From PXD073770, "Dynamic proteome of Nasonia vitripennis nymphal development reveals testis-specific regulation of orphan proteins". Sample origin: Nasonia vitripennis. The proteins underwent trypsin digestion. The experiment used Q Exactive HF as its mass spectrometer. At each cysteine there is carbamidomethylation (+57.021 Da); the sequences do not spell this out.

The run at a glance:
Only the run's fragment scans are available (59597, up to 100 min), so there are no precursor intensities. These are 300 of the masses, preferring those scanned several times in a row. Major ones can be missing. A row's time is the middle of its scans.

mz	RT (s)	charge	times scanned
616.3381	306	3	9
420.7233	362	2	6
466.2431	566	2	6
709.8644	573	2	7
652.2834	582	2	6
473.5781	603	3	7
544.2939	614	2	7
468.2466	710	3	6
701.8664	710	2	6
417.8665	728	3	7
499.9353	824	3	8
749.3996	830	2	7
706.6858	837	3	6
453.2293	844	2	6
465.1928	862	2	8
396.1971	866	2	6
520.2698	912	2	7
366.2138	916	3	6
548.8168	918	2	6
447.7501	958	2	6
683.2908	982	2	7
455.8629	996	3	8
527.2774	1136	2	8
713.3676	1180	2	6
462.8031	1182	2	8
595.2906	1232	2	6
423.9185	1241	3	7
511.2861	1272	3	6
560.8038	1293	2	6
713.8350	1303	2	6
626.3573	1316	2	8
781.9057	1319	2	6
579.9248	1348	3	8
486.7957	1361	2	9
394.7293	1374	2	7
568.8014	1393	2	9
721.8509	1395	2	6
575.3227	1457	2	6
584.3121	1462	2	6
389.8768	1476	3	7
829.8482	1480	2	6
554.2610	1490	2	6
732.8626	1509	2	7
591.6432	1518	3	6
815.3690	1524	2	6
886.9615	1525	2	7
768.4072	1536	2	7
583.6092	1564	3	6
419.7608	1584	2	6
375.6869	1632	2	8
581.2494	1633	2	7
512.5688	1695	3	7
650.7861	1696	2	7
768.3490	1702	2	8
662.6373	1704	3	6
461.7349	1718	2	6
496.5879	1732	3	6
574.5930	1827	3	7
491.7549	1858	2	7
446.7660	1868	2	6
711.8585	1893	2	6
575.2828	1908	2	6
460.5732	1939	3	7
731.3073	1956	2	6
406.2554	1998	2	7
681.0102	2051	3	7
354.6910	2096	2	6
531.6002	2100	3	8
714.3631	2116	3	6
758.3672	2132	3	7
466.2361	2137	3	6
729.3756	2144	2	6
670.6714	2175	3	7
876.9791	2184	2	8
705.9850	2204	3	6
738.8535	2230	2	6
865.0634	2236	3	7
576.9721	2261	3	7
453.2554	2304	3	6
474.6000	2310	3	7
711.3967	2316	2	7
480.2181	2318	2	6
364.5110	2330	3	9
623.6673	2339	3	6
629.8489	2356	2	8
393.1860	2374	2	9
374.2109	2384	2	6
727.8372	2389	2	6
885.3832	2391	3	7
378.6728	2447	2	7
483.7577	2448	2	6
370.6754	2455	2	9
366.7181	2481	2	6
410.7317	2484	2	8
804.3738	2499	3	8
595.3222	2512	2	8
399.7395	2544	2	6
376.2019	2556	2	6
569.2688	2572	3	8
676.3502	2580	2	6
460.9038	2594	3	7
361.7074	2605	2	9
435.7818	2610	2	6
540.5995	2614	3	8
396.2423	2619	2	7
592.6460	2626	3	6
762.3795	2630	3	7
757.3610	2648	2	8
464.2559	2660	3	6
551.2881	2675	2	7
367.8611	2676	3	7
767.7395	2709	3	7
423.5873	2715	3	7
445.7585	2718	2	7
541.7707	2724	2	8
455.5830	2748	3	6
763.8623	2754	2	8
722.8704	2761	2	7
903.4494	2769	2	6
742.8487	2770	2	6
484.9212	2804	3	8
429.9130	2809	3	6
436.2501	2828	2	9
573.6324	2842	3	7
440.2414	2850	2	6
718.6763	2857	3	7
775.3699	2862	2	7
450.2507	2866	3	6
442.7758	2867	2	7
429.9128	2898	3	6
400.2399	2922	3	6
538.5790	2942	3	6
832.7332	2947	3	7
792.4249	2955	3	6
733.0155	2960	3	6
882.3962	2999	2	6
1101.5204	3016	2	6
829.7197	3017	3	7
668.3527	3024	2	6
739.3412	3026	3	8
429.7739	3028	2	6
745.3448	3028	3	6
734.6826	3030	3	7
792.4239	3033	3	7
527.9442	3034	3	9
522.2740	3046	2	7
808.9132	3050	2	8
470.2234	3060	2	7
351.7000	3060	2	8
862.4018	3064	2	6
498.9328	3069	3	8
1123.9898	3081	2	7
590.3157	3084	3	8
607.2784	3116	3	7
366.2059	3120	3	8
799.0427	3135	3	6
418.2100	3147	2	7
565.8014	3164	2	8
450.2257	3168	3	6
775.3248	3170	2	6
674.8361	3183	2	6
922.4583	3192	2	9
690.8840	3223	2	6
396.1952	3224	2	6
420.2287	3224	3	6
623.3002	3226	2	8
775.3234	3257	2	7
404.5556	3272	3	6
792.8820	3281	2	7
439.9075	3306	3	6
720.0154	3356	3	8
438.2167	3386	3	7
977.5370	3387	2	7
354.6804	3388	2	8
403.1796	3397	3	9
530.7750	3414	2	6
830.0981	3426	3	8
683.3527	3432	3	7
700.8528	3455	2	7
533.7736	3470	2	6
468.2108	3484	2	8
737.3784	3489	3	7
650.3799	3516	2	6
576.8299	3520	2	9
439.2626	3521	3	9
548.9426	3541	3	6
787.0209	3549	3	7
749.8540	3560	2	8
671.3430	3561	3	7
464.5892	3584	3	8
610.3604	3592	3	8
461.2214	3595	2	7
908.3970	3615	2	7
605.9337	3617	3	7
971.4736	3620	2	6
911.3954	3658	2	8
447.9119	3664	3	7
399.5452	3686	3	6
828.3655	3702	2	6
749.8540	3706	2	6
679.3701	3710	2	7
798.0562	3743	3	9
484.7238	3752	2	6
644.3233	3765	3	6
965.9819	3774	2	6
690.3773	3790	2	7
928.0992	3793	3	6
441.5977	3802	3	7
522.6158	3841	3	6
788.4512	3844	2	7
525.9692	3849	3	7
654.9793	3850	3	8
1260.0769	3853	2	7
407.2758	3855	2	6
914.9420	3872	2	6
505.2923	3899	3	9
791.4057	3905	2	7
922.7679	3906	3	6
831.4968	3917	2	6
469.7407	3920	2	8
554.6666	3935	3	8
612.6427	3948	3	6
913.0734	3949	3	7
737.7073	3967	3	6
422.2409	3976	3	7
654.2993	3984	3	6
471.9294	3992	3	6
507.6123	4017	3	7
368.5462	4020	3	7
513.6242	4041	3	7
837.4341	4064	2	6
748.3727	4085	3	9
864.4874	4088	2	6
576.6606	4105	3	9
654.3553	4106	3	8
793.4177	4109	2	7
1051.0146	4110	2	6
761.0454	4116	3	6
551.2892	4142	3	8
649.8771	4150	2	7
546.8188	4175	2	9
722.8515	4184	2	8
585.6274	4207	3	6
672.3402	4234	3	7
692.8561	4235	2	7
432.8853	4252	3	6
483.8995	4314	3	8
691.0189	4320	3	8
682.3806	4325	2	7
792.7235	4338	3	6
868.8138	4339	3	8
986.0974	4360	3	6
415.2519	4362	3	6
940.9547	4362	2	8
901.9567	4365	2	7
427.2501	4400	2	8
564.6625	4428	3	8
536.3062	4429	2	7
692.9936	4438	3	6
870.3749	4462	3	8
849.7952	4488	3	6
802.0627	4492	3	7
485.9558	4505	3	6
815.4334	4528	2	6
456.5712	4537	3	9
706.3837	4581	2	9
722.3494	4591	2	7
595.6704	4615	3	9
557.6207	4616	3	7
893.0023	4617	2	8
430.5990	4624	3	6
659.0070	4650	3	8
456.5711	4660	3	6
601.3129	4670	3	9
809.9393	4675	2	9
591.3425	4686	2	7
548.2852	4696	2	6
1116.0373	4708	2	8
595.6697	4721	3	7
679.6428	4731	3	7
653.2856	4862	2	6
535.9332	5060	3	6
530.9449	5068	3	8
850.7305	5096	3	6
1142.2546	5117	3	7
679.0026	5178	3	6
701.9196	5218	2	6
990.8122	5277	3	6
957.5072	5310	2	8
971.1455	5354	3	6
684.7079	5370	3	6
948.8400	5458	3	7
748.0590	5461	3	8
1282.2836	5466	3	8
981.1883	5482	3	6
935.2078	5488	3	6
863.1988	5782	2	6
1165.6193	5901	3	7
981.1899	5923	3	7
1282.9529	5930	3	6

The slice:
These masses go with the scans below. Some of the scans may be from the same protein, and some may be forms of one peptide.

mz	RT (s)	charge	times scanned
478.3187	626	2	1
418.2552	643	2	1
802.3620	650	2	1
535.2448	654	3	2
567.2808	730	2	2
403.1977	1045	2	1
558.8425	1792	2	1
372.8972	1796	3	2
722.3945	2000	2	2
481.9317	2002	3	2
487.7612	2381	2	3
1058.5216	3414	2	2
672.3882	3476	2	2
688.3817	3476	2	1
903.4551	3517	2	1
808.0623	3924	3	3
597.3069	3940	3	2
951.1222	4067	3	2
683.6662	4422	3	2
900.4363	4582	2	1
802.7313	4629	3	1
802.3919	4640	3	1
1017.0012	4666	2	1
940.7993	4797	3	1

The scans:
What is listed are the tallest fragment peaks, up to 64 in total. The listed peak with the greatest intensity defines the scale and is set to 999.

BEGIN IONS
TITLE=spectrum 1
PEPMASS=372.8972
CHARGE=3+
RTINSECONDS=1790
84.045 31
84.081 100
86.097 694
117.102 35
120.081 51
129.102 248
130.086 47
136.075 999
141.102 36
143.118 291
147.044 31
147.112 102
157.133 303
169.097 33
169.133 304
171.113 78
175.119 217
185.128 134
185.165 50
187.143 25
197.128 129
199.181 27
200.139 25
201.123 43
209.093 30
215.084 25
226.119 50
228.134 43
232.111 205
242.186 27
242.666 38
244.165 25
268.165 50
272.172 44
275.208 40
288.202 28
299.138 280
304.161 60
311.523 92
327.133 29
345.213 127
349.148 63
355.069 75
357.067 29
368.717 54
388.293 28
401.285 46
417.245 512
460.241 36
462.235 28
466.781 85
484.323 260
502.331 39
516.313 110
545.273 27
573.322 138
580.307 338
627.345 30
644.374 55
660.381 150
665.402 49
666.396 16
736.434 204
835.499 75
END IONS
Best match: LAPVAYNIKK (confidence 99%)
Source protein: Elongation factor 1-delta (100117276, A0A7M7LIX1)
Fragment matches: y1 147.112, y2 275.208, y3 388.293, y4 502.331, y5 665.402, y6 736.434, y6^2 368.717, y7 835.499, y8^2 466.781, y8^3 311.523, b2 185.128, y1-H2O 129.102, y1-NH3 130.086, y4-H2O 484.323, a2 157.133, internal APV 268.165, internal AYN 349.148, internal AYNI 462.235, internal PVAYN 545.273, immonium K-NH3 84.081, immonium L/I 86.097, immonium Y 136.075

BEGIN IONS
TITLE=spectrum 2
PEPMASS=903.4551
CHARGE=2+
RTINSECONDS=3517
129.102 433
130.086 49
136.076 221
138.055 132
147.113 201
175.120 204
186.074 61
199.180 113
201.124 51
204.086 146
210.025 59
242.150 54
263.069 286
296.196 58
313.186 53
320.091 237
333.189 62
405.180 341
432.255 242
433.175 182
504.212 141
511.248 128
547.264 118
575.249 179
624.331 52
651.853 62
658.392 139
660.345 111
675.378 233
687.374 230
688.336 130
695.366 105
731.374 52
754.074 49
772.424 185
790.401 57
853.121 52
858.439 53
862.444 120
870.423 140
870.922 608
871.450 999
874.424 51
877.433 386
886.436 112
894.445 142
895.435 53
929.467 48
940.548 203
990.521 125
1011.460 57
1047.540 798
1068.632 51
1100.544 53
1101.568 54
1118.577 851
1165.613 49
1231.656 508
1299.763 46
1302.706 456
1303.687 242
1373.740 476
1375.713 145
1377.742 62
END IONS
Best match: M[Oxidation]DGIAALAGISDKDVASR (confidence 99%)
Source protein: Elongation factor 1-delta (100117276, A0A7M7LIX1)
Fragment matches: y1 175.120, y3 333.189, y4 432.255, y6 675.378, y7 790.401, y8 877.433, y9 990.521, y10 1047.540, y11 1118.577, y12 1231.656, y13 1302.706, y13^2 651.853, y14 1373.740, y14^2 687.374, y16^2 772.424, b2 263.069, b3 320.091, b4 433.175, b5 504.212, b6 575.249, b7 688.336, b10 929.467, b6-CH4SO 511.248, b7-CH4SO 624.331, b8-CH4SO 695.366, a4 405.180, prec-H2O^2 894.445, internal IS 201.124, internal GIA 242.150, internal GIAA 313.186

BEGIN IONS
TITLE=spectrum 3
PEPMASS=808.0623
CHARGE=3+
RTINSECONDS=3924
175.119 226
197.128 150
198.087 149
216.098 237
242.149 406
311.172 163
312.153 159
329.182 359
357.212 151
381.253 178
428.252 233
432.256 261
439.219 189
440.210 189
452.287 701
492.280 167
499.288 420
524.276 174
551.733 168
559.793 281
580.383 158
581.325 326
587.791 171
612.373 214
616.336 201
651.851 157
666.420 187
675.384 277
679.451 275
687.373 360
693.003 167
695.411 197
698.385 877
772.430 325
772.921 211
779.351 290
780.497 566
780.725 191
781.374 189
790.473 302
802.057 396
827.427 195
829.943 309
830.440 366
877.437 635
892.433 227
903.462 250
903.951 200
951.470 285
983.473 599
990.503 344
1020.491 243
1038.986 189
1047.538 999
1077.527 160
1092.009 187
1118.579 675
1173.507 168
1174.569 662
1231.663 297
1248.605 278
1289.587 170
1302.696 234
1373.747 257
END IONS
Compared with scan 2, the neutral mass is about 616.27 Da heavier. Recurring here: that scan's y10, y11, y12, y13, y13^2, y14, y14^2 and y16^2.
Best match: QSLQCM[Oxidation]DGIAALAGISDKDVASR (confidence 99%)
Source protein: Elongation factor 1-delta (100117276, A0A7M7LIX1)
Fragment matches: y1 175.119, y4 432.256, y6 675.384, y8 877.437, y8^2 439.219, y10 1047.538, y10^2 524.276, y11 1118.579, y11^2 559.793, y12 1231.663, y12^2 616.336, y13 1302.696, y13^2 651.851, y14 1373.747, y14^2 687.373, y16^2 772.430, y17^2 829.943, y18^2 903.462, y19^2 983.473, b2 216.098, b3 329.182, y19-CH4SO^2 951.470, y20-NH3^2 1038.986, b2-H2O 198.087, b3-H2O 311.172, b3-NH3 312.153, b4-NH3 440.210, b11-H2O 1173.507, prec-H2O^3 802.057, internal LQ 242.149, y17^2 isotope 830.440

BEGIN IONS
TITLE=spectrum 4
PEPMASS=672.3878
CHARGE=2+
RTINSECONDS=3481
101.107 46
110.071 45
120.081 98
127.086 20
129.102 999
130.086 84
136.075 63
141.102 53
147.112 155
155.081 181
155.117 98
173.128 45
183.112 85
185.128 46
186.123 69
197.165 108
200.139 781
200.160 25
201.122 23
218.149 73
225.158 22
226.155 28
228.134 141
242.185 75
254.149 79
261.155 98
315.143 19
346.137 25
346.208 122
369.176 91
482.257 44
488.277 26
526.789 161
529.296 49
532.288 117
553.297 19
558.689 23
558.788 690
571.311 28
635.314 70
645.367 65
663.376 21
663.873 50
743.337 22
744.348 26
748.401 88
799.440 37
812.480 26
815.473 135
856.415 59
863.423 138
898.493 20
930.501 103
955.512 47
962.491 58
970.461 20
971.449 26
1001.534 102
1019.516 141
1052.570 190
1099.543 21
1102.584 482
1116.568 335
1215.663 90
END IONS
Best match: KITADGLLWGAAK (confidence 99%)
Source protein: Elongation factor 1-delta (100117276, A0A7M7LIX1)
Fragment matches: y1 147.112, y2 218.149, y4 346.208, y5 532.288, y6 645.367, y8 815.473, y9 930.501, y10 1001.534, y11 1102.584, y12 1215.663, b2 242.185, b5 529.296, b8 812.480, y1-H2O 129.102, y1-NH3 130.086, y2-H2O 200.139, y2-NH3 201.122, b2-NH3 225.158, a1 101.107, prec-H2O^2 663.376, prec-NH3^2 663.873, internal WGA 315.143
Apparently also in the isolation window: NIPGVDLM[Oxidation]NINK (2+), giving b2 228.134, y2 261.155, y4 488.277, y5 635.314, y6 748.401, b8 856.415, y7 863.423, y8 962.491, b9 970.461, y9 1019.516, y10 1116.568

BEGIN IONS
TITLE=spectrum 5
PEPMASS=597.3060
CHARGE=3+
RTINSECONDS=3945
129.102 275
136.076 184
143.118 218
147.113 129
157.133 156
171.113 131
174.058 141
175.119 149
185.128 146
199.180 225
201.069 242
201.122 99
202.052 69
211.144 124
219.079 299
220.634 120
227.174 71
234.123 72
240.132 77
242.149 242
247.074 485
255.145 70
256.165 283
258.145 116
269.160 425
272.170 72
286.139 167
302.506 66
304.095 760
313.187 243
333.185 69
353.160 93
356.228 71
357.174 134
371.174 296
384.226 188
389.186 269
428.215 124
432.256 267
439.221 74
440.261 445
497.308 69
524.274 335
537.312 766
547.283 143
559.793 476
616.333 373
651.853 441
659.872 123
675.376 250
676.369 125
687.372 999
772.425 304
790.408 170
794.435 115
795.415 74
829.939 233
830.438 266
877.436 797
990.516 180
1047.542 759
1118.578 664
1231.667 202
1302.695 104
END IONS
Relative to scan 2, the neutral mass is about 16.00 Da lighter. Recurring here: that scan's y9, y10, y11, y12, y13, y13^2, y14^2 and y16^2. Moved by the same mass: scan 2's b2 to 247.074, b3 to 304.095.
Best match: MDGIAALAGISDKDVASR (confidence 99%)
Source protein: Elongation factor 1-delta (100117276, A0A7M7LIX1)
Fragment matches: y1 175.119, y3 333.185, y4 432.256, y5 547.283, y6 675.376, y7 790.408, y8 877.436, y8^2 439.221, y9 990.516, y10 1047.542, y10^2 524.274, y11 1118.578, y11^2 559.793, y12 1231.667, y12^2 616.333, y13 1302.695, y13^2 651.853, y14^2 687.372, y16^2 772.425, y17^2 829.939, b2 247.074, b3 304.095, a2 219.079, internal GI-CO 143.118, internal IA-CO 157.133, internal GI 171.113, internal IA 185.128, internal IS 201.122, internal GIS-H2O 240.132, internal GIA 242.149, internal IAA 256.165, internal GIS 258.145, internal DGI 286.139, internal GIAA 313.187, internal DGIA 357.174, y17^2 isotope 830.438

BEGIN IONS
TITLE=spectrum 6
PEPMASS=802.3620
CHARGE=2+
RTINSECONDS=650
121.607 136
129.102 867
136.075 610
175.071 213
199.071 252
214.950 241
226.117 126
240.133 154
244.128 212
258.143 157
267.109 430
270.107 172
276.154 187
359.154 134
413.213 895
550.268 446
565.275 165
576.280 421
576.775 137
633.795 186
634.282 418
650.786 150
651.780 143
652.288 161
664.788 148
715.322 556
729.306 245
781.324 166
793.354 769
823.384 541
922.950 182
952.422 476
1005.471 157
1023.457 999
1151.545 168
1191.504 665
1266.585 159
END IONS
Best match: SSYDKAECLHHEK (confidence 99%)
Source protein: Elongation factor 1-delta (100117276, A0A7M7LIX1)
Fragment matches: y2 276.154, y3 413.213, y4 550.268, y6 823.384, y7 952.422, y8 1023.457, y9 1151.545, y9^2 576.280, y10 1266.585, y10^2 633.795, y11^2 715.322, b2 175.071, b6 652.288, b7 781.324, b10 1191.504, b11^2 664.788, b12^2 729.306, y1-H2O 129.102, y2-H2O 258.143, b6-H2O 634.282, prec-H2O^2 793.354, internal DK 244.128, internal HE 267.109, immonium Y 136.075

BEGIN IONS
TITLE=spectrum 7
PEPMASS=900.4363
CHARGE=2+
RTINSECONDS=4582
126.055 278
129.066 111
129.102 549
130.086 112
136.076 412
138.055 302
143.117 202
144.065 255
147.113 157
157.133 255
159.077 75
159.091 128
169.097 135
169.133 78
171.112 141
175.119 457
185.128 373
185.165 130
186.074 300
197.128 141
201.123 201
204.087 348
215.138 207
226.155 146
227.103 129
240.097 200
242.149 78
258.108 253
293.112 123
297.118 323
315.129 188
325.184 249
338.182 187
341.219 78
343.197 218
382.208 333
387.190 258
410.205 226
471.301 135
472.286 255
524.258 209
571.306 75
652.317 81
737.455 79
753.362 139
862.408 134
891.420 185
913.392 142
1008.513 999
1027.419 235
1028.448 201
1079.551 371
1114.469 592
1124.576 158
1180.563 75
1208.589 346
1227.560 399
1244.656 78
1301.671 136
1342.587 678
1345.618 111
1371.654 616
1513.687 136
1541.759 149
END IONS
Best match: ALTGIDLSNCTQWYR isolated at M+2 (confidence 98%)
Source protein: Cell division cycle and apoptosis regulator protein 1 (A0A7M7H2P9)
Fragment matches: y1 175.119, y2 338.182, y3 524.258, y4 652.317, y5 753.362, y6 913.392, y8 1114.469, y9 1227.560, y10 1342.587, b2 185.128, b4 343.197, b6 571.306, b4-H2O 325.184, a2 157.133, immonium Y 136.076, immonium W 159.091

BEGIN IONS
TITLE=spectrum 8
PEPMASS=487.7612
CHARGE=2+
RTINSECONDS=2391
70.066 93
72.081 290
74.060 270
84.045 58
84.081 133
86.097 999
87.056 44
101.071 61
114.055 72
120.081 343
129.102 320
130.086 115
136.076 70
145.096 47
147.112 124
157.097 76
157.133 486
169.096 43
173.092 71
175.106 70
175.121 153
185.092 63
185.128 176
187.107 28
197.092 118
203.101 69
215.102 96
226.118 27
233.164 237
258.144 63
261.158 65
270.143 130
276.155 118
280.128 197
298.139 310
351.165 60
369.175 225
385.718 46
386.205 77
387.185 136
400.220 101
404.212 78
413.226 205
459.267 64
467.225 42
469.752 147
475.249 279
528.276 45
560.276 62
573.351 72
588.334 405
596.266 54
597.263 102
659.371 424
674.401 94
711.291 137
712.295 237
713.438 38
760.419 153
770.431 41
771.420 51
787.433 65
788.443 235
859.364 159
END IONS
Best match: [Acetyl]-ATTALAQEK (confidence 99%)
Source protein: Elongation factor 1-delta (100117276, A0A7M7LIX1)
Fragment matches: y1 147.112, y2 276.155, y3 404.212, y4 475.249, y5 588.334, y6 659.371, y7 760.419, b1 114.055, b2 215.102, b4 387.185, y1-H2O 129.102, y1-NH3 130.086, y2-H2O 258.144, y3-H2O 386.205, b2-H2O 197.092, b3-H2O 298.139, b4-H2O 369.175, a2 187.107, internal TA-CO 145.096, internal AL-CO 157.133, internal TA 173.092, internal TT-CO 175.106, internal TT-H2O 185.092, internal AL 185.128, internal TT 203.101, immonium T 74.060, immonium E-H2O 84.045, immonium K-NH3 84.081, immonium L/I 86.097, immonium Q 101.071

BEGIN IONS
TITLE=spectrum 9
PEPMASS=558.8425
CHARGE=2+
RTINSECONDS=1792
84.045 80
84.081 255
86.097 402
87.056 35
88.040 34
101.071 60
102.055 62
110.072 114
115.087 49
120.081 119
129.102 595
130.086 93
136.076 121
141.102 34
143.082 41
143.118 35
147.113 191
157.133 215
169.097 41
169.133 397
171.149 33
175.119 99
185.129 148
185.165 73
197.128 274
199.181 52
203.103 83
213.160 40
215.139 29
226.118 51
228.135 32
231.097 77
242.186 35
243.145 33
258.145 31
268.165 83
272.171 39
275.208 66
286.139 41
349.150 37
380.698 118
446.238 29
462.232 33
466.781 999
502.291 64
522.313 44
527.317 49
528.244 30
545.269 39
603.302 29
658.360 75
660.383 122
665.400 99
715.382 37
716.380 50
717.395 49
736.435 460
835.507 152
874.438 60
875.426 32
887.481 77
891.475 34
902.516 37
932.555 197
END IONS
Same neutral mass as scan 1, in a different charge state and at about the same time. The peaks in common include scan 1's b2, y1, y2, y5, y6, y7 and y8^2.
Best match: LAPVAYNIKK (confidence 99%)
Source protein: Elongation factor 1-delta (100117276, A0A7M7LIX1)
Fragment matches: y1 147.113, y2 275.208, y5 665.400, y6 736.435, y7 835.507, y8 932.555, y8^2 466.781, b2 185.129, y1-H2O 129.102, y1-NH3 130.086, a2 157.133, internal AP-CO 141.102, internal AP 169.097, internal PV-CO 169.133, internal PV 197.128, internal NI 228.135, internal IK 242.186, internal APV 268.165, internal AYN 349.150, internal AYNI 462.232, internal PVAYN 545.269, internal PVAYNI 658.360, immonium K-NH3 84.081, immonium L/I 86.097, immonium N 87.056, immonium Y 136.076

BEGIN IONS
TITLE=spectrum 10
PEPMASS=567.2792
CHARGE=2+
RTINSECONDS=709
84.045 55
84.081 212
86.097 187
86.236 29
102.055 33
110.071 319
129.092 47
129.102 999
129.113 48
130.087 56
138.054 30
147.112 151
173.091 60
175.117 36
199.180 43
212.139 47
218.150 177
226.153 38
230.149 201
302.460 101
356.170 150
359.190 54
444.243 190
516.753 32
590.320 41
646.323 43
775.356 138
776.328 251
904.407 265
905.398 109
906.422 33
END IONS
Best match: TKEEAMPEAK (confidence 99%)
Source protein: Elongation factor 1-delta (100117276, A0A7M7LIX1)
Fragment matches: y1 147.112, y2 218.150, y4 444.243, y6 646.323, y7 775.356, y8 904.407, y9^2 516.753, b2 230.149, b3 359.190, y1-H2O 129.102, y1-NH3 130.087, b2-H2O 212.139, immonium E-H2O 84.045, immonium K-NH3 84.081, immonium E 102.055

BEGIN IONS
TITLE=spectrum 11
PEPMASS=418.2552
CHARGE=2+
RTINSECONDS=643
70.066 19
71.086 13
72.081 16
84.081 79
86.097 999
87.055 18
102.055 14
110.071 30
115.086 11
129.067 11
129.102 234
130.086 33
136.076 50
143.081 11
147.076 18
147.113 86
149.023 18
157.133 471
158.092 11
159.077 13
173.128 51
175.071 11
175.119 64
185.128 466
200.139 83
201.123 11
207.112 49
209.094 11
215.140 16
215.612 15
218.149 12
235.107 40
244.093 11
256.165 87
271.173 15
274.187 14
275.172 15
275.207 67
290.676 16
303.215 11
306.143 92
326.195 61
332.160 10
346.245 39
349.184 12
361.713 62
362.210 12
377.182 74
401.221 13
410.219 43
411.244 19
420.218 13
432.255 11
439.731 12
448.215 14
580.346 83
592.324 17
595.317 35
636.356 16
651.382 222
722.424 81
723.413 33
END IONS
Best match: LAAYAAKK (confidence 99%)
Source protein: Elongation factor 1-delta (100117276, A0A7M7LIX1)
Fragment matches: y1 147.113, y2 275.207, y3 346.245, y5 580.346, y5^2 290.676, y6 651.382, y6^2 326.195, y7 722.424, y7^2 361.713, b2 185.128, b3 256.165, y1-H2O 129.102, y1-NH3 130.086, b4-H2O 401.221, a2 157.133, internal AA-CO 115.086, internal AA 143.081, internal AK 200.139, internal AY-CO 207.112, internal AY 235.107, internal AAY 306.143, internal AAYA 377.182, immonium K-NH3 84.081, immonium L/I 86.097, immonium Y 136.076

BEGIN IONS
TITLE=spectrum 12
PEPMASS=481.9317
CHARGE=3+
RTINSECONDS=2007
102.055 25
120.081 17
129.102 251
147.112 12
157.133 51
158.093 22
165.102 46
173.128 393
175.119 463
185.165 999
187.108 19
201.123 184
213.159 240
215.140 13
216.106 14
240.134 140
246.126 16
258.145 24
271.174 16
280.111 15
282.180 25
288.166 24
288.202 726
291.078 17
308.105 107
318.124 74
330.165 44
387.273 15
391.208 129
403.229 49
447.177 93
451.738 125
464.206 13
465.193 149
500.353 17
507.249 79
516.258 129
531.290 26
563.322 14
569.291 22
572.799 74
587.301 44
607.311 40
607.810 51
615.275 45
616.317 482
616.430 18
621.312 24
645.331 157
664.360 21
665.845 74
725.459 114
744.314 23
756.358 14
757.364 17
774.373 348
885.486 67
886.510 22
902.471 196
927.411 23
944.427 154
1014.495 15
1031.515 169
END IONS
Best match: LVSLEKENQDLR (confidence 99%)
Source protein: Elongation factor 1-delta (100117276, A0A7M7LIX1)
Fragment matches: y1 175.119, y2 288.202, y3 403.229, y4 531.290, y5 645.331, y6 774.373, y7 902.471, y7^2 451.738, y8 1031.515, y8^2 516.258, y9^2 572.799, y10^2 616.317, y11^2 665.845, b2 213.159, y1-NH3 158.093, y2-NH3 271.174, y6-H2O 756.358, y8-H2O^2 507.249, y10-H2O^2 607.311, y10-NH3^2 607.810, b3-H2O 282.180, a2 185.165, internal SL-CO 173.128, internal VS 187.108, internal SL 201.123, internal EK-H2O 240.134, internal EK 258.145, internal SLE 330.165, immonium E 102.055

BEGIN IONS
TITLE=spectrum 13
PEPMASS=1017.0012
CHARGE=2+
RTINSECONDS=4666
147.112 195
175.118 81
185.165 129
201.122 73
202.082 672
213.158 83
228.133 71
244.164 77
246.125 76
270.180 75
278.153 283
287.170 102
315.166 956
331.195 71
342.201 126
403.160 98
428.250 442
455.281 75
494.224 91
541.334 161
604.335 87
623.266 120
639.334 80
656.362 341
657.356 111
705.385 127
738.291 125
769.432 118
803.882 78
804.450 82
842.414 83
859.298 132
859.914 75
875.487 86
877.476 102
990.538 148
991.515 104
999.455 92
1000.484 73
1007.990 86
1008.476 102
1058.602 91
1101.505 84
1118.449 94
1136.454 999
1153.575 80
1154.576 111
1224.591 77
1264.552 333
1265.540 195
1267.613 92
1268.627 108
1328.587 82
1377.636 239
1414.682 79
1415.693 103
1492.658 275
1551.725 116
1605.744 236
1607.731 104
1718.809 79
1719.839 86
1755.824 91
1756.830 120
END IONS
Best match: SNIILDIKPWDDETDMK (confidence 99%)
Source protein: Elongation factor 1-delta (100117276, A0A7M7LIX1)
Fragment matches: y1 147.112, y2 278.153, y4 494.224, y5 623.266, y6 738.291, y9 1136.454, y10 1264.552, y11 1377.636, y12 1492.658, y13 1605.744, y14 1718.809, y14^2 859.914, b2 202.082, b3 315.166, b4 428.250, b5 541.334, b6 656.362, b7 769.432, b15 1755.824, y9-H2O 1118.449, b6-NH3 639.334, a3 287.170, prec-H2O^2 1007.990, prec-NH3^2 1008.476, internal NI 228.133, internal ILD 342.201, b15 isotope 1756.830

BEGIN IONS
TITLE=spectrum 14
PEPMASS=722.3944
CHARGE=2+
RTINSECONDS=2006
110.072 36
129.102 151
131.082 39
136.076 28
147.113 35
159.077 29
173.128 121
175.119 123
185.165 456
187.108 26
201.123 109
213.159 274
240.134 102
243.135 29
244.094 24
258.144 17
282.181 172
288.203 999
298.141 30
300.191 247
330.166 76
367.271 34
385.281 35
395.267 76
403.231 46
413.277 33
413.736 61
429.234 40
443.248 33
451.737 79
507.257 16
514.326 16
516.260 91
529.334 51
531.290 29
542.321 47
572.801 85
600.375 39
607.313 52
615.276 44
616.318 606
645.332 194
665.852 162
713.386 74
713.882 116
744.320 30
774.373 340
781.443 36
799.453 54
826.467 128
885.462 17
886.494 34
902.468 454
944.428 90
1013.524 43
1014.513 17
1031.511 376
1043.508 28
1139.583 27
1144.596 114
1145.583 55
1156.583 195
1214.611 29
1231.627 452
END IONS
The same neutral mass as scan 12, at another charge and at about the same time. Recurring here: scan 12's y6, y7, y7^2, y8, y8^2, y9^2, y10^2 and y11^2.
Best match: LVSLEKENQDLR (confidence 99%)
Source protein: Elongation factor 1-delta (100117276, A0A7M7LIX1)
Fragment matches: y1 175.119, y2 288.203, y3 403.231, y4 531.290, y5 645.332, y6 774.373, y7 902.468, y7^2 451.737, y8 1031.511, y8^2 516.260, y9 1144.596, y9^2 572.801, y10 1231.627, y10^2 616.318, y11^2 665.852, b2 213.159, b3 300.191, b4 413.277, b5 542.321, b7 799.453, b10 1156.583, y8-H2O^2 507.257, y10-NH3 1214.611, y10-H2O^2 607.313, b3-H2O 282.181, b4-H2O 395.267, b7-H2O 781.443, a2 185.165, a4 385.281, a5 514.326, prec-H2O^2 713.386, prec-NH3^2 713.882, internal SL-CO 173.128, internal VS 187.108, internal SL 201.123, internal EK-H2O 240.134, internal LE 243.135, internal EN 244.094, internal EK 258.144, internal SLE 330.166, internal VSLE 429.234

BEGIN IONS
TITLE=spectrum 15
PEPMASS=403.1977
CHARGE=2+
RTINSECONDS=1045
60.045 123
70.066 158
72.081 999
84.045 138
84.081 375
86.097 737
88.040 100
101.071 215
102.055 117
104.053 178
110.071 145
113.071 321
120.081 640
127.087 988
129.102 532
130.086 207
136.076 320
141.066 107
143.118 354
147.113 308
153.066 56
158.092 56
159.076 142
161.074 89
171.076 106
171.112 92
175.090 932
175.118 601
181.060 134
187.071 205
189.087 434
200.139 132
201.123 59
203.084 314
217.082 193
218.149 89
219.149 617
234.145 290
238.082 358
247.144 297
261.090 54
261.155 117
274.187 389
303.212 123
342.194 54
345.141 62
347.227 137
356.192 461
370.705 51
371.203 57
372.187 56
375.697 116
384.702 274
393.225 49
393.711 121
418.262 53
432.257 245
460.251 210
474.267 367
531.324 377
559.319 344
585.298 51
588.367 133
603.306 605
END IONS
Best match: AMEAEVR (confidence 85%); alternatively none of these (confidence 15%)
Source protein: Elongation factor 1-delta (100117276, A0A7M7LIX1)
Fragment matches: y1 175.118, y2 274.187, y4 474.267, y5 603.306, b2 203.084, y1-NH3 158.092, y5-H2O 585.298, a2 175.090, immonium V 72.081, immonium E-H2O 84.045, immonium E 102.055, immonium M 104.053

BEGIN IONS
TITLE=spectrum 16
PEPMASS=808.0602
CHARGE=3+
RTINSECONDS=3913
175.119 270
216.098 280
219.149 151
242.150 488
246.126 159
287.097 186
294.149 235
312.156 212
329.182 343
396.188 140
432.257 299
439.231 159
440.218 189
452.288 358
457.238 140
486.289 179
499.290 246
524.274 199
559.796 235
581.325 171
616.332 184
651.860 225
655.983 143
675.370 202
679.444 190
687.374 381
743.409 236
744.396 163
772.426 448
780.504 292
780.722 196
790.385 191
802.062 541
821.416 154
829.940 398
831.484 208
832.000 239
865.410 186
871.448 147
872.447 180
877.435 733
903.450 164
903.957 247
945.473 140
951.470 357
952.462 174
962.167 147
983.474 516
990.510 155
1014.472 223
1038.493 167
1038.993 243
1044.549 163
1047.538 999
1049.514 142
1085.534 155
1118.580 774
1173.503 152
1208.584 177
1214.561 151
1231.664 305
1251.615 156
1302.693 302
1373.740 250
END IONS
The same precursor as scan 3 and at about the same time. The peaks in common include scan 3's y13, y13^2, y14, y14^2, y16^2, y17^2, y18^2 and y19^2.
Best match: QSLQCM[Oxidation]DGIAALAGISDKDVASR (confidence 99%)
Source protein: Elongation factor 1-delta (100117276, A0A7M7LIX1)
Fragment matches: y1 175.119, y4 432.257, y6 675.370, y8 877.435, y9 990.510, y10 1047.538, y10^2 524.274, y11 1118.580, y11^2 559.796, y12 1231.664, y12^2 616.332, y13 1302.693, y13^2 651.860, y14 1373.740, y14^2 687.374, y16^2 772.426, y17^2 829.940, y18^2 903.450, y19^2 983.474, b2 216.098, b3 329.182, b4 457.238, y17-NH3^2 821.416, y19-CH4SO^2 951.470, y20-H2O^2 1038.493, y20-NH3^2 1038.993, b3-NH3 312.156, b4-NH3 440.218, b11-H2O 1173.503, prec-H2O^3 802.062, internal LQ 242.150, y18^2 isotope 903.957

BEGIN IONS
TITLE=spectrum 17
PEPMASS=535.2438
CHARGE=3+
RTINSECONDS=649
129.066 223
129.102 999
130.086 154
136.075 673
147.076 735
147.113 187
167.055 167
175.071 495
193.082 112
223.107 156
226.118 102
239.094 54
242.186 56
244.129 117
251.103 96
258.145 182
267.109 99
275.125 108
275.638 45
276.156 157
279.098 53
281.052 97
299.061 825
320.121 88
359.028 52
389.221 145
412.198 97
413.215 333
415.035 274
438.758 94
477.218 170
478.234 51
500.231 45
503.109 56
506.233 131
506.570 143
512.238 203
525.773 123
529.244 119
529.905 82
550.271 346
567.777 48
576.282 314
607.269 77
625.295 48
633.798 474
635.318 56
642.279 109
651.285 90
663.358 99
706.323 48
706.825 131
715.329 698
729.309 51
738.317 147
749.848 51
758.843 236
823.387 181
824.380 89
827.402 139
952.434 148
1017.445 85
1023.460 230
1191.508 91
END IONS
Same neutral mass as scan 6, in a different charge state and at about the same time. The peaks in common include scan 6's y3, y4, y6, y7, y8, y9^2, y10^2 and y11^2.
Best match: SSYDKAECLHHEK (confidence 99%)
Source protein: Elongation factor 1-delta (100117276, A0A7M7LIX1)
Fragment matches: y1 147.113, y2 276.156, y3 413.215, y4 550.271, y4^2 275.638, y5 663.358, y6 823.387, y6^2 412.198, y7 952.434, y8 1023.460, y8^2 512.238, y9^2 576.282, y10^2 633.798, y11^2 715.329, y11^3 477.218, y12^2 758.843, y12^3 506.233, b2 175.071, b10 1191.508, b12^2 729.309, y1-H2O 129.102, y1-NH3 130.086, y2-H2O 258.145, y9-NH3^2 567.777, y11-H2O^2 706.323, y11-NH3^2 706.825, y12-H2O^2 749.848, b3-H2O 320.121, a2 147.076, prec-H2O^3 529.244, internal SY-CO 223.107, internal DK 244.129, internal SY 251.103, internal HE 267.109, internal HH 275.125, internal YD 279.098, immonium Y 136.075, y12^3 isotope 506.570

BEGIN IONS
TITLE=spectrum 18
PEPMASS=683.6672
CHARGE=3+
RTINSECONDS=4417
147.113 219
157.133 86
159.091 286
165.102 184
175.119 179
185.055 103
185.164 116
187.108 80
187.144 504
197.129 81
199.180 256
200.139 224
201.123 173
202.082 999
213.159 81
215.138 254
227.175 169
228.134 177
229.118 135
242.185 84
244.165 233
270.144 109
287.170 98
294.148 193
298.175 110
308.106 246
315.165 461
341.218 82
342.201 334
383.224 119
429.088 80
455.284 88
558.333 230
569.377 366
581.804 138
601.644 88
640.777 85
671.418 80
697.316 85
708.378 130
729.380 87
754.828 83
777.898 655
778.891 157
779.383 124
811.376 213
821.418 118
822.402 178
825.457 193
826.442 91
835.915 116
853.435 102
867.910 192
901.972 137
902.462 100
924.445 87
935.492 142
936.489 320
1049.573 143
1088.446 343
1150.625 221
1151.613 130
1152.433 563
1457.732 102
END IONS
Relative to scan 13, the neutral mass is about 15.99 Da heavier. Recurring here: scan 13's b2, b3 and y1. Shifted by that mass, divided by the ion's charge: that scan's y2 to 294.148, y9 to 1152.433, y14^2 to 867.910.
Best match: SNIILDIKPWDDETDM[Oxidation]K (confidence 99%)
Source protein: Elongation factor 1-delta (100117276, A0A7M7LIX1)
Fragment matches: y1 147.113, y2 294.148, y9 1152.433, y10^2 640.777, y11^2 697.316, y12^2 754.828, y13^2 811.376, y14^2 867.910, y15^2 924.445, b2 202.082, b3 315.165, y9-CH4SO 1088.446, y14-CH4SO^2 835.915, b2-NH3 185.055, a3 287.170, internal NII 341.218, internal ILD 342.201, internal IILD 455.284, immonium W 159.091

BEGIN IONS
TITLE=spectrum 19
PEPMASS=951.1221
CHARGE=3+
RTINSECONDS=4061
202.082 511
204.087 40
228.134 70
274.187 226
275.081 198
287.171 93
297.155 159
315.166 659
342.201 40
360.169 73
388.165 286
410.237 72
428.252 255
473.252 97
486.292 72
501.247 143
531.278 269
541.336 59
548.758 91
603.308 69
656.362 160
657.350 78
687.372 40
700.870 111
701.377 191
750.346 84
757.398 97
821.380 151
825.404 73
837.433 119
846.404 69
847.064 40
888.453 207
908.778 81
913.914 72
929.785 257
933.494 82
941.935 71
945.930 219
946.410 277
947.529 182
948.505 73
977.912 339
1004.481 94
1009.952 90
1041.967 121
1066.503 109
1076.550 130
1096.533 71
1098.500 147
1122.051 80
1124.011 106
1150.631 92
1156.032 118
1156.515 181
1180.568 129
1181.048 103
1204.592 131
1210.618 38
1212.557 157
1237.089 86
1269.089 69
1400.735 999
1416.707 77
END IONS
Against scan 18, this peptide measures about 802.36 Da heavier. The peaks in common include that scan's b2 and b3. Moved by the same mass, divided by the ion's charge: that scan's y10^2 to 1041.967 (y17^2 here), y11^2 to 1098.500 (y18^2 here), y12^2 to 1156.032 (y19^2 here), y13^2 to 1212.557 (y20^2 here), y14^2 to 1269.089 (y21^2 here).
Best match: SNIILDIKPWDDETDM[Oxidation]KAM[Oxidation]EAEVR (confidence 99%)
Source protein: Elongation factor 1-delta (100117276, A0A7M7LIX1)
Fragment matches: y2 274.187, y5 603.308, y6 750.346, y7 821.380, y9^2 548.758, y16^2 977.912, y17^2 1041.967, y18^2 1098.500, y19^2 1156.032, y20^2 1212.557, y21^2 1269.089, y21^3 846.404, b2 202.082, b3 315.166, b4 428.252, b5 541.336, b6 656.362, y18-CH4SO^2 1066.503, y19-CH4SO^2 1124.011, b3-H2O 297.155, b4-H2O 410.237, b20-NH3^2 1181.048, a3 287.171, prec-CH4SO^3 929.785, internal ILD 342.201
Apparently also in the isolation window: GGCIIPVQEPSVTTSLSR (2+), giving b3 275.081, b4 388.165, b5 501.247, y13 1400.735

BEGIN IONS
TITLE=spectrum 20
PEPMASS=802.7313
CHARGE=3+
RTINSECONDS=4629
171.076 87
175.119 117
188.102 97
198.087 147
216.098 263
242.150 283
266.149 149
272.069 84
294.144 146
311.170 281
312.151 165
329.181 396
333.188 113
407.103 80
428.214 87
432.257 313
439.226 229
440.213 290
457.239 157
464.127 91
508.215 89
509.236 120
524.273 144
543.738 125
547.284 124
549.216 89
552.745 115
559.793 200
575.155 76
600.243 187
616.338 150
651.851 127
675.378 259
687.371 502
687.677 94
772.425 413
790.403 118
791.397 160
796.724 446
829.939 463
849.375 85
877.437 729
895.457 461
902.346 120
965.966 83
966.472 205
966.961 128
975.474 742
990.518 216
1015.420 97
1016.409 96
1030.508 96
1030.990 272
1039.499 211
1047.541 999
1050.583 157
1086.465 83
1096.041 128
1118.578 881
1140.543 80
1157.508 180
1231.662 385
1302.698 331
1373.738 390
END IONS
Relative to scan 16, this peptide measures about 15.99 Da lighter. Recurring here: that scan's y12, y12^2, y13, y13^2, y14, y14^2, y16^2 and y17^2. Shifted by that mass, divided by the ion's charge: that scan's y18^2 to 895.457, y19^2 to 975.474.
Best match: QSLQCMDGIAALAGISDKDVASR (confidence 99%)
Source protein: Elongation factor 1-delta (100117276, A0A7M7LIX1)
Fragment matches: y1 175.119, y3 333.188, y4 432.257, y5 547.284, y6 675.378, y7 790.403, y8 877.437, y8^2 439.226, y9 990.518, y10 1047.541, y10^2 524.273, y11 1118.578, y11^2 559.793, y12 1231.662, y12^2 616.338, y13 1302.698, y13^2 651.851, y14 1373.738, y14^2 687.371, y16^2 772.425, y17^2 829.939, y18^2 895.457, y19^2 975.474, y20^2 1039.499, y21^2 1096.041, b2 216.098, b3 329.181, b4 457.239, y10-NH3 1030.508, y19-H2O^2 966.472, y19-NH3^2 966.961, y20-NH3^2 1030.990, b2-H2O 198.087, b3-H2O 311.170, b3-NH3 312.151, b4-NH3 440.213, b5-NH3 600.243, b8-H2O 902.346, b9-NH3 1016.409, b10-H2O 1086.465, b11-H2O 1157.508, a2 188.102, prec-H2O^3 796.724, internal LQ 242.150, internal CMD 407.103, internal CMDG 464.127

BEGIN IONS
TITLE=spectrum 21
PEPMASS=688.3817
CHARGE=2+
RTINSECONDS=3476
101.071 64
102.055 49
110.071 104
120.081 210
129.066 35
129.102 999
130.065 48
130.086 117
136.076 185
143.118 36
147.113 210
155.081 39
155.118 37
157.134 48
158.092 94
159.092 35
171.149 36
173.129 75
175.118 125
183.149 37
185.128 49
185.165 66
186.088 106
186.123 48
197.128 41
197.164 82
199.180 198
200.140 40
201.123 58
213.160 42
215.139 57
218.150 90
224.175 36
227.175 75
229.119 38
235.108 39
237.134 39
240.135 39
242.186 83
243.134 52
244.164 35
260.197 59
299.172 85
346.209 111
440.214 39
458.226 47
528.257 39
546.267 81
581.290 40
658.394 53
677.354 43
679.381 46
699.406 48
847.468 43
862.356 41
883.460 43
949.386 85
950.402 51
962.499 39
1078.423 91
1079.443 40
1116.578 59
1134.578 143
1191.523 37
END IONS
Relative to scan 4, this peptide measures about 31.99 Da heavier. Shared peaks include scan 4's b2, y1, y2 and y4. Moved by the same mass: that scan's y8 to 847.468, y9 to 962.499, y11 to 1134.578.
Best match: KITADGLLW[Dioxidation]GAAK (confidence 90%)
Source protein: Elongation factor 1-delta (100117276, A0A7M7LIX1)
Fragment matches: y1 147.113, y2 218.150, y4 346.209, y8 847.468, y9 962.499, y11 1134.578, b2 242.186, b7 699.406, y1-H2O 129.102, y1-NH3 130.086, y2-H2O 200.140, y2-NH3 201.123, y11-H2O 1116.578, b2-H2O 224.175, prec-H2O^2 679.381, immonium W 159.092

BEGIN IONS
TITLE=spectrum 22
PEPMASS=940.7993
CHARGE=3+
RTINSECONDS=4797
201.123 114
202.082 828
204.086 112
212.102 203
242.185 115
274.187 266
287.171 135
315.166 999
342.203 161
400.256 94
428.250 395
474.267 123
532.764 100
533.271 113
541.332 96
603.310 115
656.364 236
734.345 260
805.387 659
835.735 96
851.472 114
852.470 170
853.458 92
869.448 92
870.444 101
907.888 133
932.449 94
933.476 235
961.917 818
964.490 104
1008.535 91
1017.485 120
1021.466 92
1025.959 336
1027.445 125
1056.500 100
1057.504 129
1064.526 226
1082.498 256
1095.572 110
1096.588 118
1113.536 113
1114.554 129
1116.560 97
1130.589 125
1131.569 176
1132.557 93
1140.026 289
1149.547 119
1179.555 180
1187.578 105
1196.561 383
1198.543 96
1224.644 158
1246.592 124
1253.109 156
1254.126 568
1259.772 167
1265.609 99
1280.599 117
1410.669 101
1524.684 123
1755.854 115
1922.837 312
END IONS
Best match: SNIILDIKPWDDETDMKAMEAEVR isolated at M+1 (confidence 99%)
Source protein: Elongation factor 1-delta (100117276, A0A7M7LIX1)
Fragment matches: y2 274.187, y4 474.267, y5 603.310, y6 734.345, y7 805.387, y8 933.476, y9 1064.526, y9^2 532.764, y10 1179.555, y11 1280.599, y13 1524.684, y16 1922.837, y16^2 961.917, y17^2 1025.959, y18^2 1082.498, y19^2 1140.026, y20^2 1196.561, y21^2 1253.109, y21^3 835.735, b2 202.082, b3 315.166, b4 428.250, b5 541.332, b6 656.364, b15 1755.854, y20-H2O^2 1187.578, a3 287.171, a4 400.256, internal IK 242.185, internal ILD 342.203

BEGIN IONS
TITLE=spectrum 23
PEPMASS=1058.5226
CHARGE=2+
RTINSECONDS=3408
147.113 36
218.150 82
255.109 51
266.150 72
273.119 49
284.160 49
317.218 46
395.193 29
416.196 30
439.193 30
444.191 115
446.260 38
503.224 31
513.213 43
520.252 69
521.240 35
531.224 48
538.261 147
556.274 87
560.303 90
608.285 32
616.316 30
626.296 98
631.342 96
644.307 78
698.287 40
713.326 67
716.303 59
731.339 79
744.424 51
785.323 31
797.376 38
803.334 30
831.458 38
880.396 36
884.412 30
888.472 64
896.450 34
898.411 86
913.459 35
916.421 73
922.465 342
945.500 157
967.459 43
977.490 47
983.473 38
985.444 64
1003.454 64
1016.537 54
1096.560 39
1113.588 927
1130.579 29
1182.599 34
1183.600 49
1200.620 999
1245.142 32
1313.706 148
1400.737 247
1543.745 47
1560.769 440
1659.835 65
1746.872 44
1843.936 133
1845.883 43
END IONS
Best match: GSQPSVCSISPAGGSLANEVAK (confidence 99%)
Source protein: Elongation factor 1-delta (100117276, A0A7M7LIX1)
Fragment matches: y1 147.113, y2 218.150, y3 317.218, y4 446.260, y5 560.303, y6 631.342, y7 744.424, y8 831.458, y9 888.472, y10 945.500, y11 1016.537, y12 1113.588, y13 1200.620, y14 1313.706, y15 1400.737, y16 1560.769, y17 1659.835, y18 1746.872, y19 1843.936, y19^2 922.465, b3 273.119, b6 556.274, b7 716.303, b8 803.334, b9 916.421, b10 1003.454, y12-NH3 1096.560, y13-NH3 1183.600, y16-NH3 1543.745, y19-H2O^2 913.459, y20-H2O^2 977.490, b3-H2O 255.109, b5-H2O 439.193, b6-H2O 538.261, b7-H2O 698.287, b8-H2O 785.323, b9-H2O 898.411, b10-H2O 985.444, internal PSV-H2O 266.150, internal PSV 284.160, internal PSVC 444.191, internal PSVCS 531.224, internal PSVCSI 644.307

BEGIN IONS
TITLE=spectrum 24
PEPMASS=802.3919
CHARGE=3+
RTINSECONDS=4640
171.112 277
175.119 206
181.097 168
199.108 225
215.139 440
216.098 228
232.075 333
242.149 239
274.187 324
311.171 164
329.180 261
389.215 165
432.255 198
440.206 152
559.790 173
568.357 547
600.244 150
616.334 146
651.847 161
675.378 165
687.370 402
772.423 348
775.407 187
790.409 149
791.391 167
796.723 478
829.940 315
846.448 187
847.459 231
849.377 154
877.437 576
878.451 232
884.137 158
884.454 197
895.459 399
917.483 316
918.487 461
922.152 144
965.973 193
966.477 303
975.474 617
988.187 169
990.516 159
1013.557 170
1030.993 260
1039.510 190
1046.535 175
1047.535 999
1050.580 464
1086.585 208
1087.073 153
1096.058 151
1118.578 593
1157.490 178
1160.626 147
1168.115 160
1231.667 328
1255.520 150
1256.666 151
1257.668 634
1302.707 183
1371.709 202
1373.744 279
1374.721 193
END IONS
Relative to scan 16, the neutral mass is about 17.00 Da lighter. Shared peaks include that scan's y12, y12^2, y13, y13^2, y14, y14^2, y16^2 and y17^2.
Best match: [Gln->pyro-Glu]-QSLQCM[Oxidation]DGIAALAGISDKDVASR (confidence 90%)
Source protein: Elongation factor 1-delta (100117276, A0A7M7LIX1)
Fragment matches: y1 175.119, y4 432.255, y6 675.378, y7 790.409, y8 877.437, y9 990.516, y10 1047.535, y11 1118.578, y11^2 559.790, y12 1231.667, y12^2 616.334, y13 1302.707, y13^2 651.847, y14 1373.744, y14^2 687.370, y16^2 772.423, y17^2 829.940, b4 440.206, b5 600.244, prec-NH3^3 796.723, internal GIA 242.149, internal SLQ-H2O 311.171, internal SLQ 329.180

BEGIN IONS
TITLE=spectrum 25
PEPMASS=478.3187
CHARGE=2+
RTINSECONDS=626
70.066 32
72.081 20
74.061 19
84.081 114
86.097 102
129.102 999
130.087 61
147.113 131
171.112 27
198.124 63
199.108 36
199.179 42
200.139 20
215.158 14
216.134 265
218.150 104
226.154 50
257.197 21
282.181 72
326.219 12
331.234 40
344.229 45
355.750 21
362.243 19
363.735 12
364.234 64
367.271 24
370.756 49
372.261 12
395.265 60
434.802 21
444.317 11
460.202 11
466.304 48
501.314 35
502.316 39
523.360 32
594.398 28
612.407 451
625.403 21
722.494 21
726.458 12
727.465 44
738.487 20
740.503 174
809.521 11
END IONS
Best match: SKKPALIAK (confidence 99%)
Source protein: Elongation factor 1-delta (100117276, A0A7M7LIX1)
Fragment matches: y1 147.113, y2 218.150, y3 331.234, y4 444.317, y6 612.407, y7 740.503, y7^2 370.756, y8^2 434.802, b2 216.134, b3 344.229, b6 625.403, b7 738.487, b8 809.521, y1-H2O 129.102, y1-NH3 130.087, y2-H2O 200.139, y7-NH3^2 362.243, b2-H2O 198.124, b2-NH3 199.108, b3-H2O 326.219, internal KP 226.154, internal KK 257.197, internal PAL 282.181, internal PALI 395.265, internal PALIA 466.304, immonium P 70.066, immonium K-NH3 84.081, immonium L/I 86.097

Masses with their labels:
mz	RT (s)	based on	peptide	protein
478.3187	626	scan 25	SKKPALIAK	Elongation factor 1-delta (A0A7M7LIX1)
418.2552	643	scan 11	LAAYAAKK	Elongation factor 1-delta (A0A7M7LIX1)
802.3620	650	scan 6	SSYDKAECLHHEK	Elongation factor 1-delta (A0A7M7LIX1)
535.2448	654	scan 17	SSYDKAECLHHEK	Elongation factor 1-delta (A0A7M7LIX1)
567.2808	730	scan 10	TKEEAMPEAK	Elongation factor 1-delta (A0A7M7LIX1)
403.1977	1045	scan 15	AMEAEVR	Elongation factor 1-delta (A0A7M7LIX1)
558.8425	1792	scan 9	LAPVAYNIKK	Elongation factor 1-delta (A0A7M7LIX1)
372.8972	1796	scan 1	LAPVAYNIKK	Elongation factor 1-delta (A0A7M7LIX1)
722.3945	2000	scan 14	LVSLEKENQDLR	Elongation factor 1-delta (A0A7M7LIX1)
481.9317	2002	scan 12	LVSLEKENQDLR	Elongation factor 1-delta (A0A7M7LIX1)
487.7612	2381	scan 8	[Acetyl]-ATTALAQEK	Elongation factor 1-delta (A0A7M7LIX1)
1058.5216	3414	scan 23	GSQPSVCSISPAGGSLANEVAK	Elongation factor 1-delta (A0A7M7LIX1)
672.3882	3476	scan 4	KITADGLLWGAAK	Elongation factor 1-delta (A0A7M7LIX1)
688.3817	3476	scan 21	KITADGLLW[Dioxidation]GAAK	Elongation factor 1-delta (A0A7M7LIX1)
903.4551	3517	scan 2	M[Oxidation]DGIAALAGISDKDVASR	Elongation factor 1-delta (A0A7M7LIX1)
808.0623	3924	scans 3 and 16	QSLQCM[Oxidation]DGIAALAGISDKDVASR	Elongation factor 1-delta (A0A7M7LIX1)
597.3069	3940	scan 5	MDGIAALAGISDKDVASR	Elongation factor 1-delta (A0A7M7LIX1)
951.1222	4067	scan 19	SNIILDIKPWDDETDM[Oxidation]KAM[Oxidation]EAEVR	Elongation factor 1-delta (A0A7M7LIX1)
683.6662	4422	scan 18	SNIILDIKPWDDETDM[Oxidation]K	Elongation factor 1-delta (A0A7M7LIX1)
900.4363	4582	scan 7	ALTGIDLSNCTQWYR isolated at M+2	Cell division cycle and apoptosis regulator protein 1 (A0A7M7H2P9)
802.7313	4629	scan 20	QSLQCMDGIAALAGISDKDVASR	Elongation factor 1-delta (A0A7M7LIX1)
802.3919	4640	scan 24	[Gln->pyro-Glu]-QSLQCM[Oxidation]DGIAALAGISDKDVASR	Elongation factor 1-delta (A0A7M7LIX1)
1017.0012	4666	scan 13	SNIILDIKPWDDETDMK	Elongation factor 1-delta (A0A7M7LIX1)
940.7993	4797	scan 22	SNIILDIKPWDDETDMKAMEAEVR isolated at M+1	Elongation factor 1-delta (A0A7M7LIX1)

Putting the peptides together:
- Scans 1, 2, 3, 4, 5, 6, 8, 9, 10, 11, 12, 13, 14, 15, 16, 17, 18, 19, 20, 21, 22, 23, 24 and 25: 14 peptides of Elongation factor 1-delta (100117276, A0A7M7LIX1). These scans cover residues 2-10, 16-28, 109-118, 183-204, 211-245 and 325-388 of its 427 residues.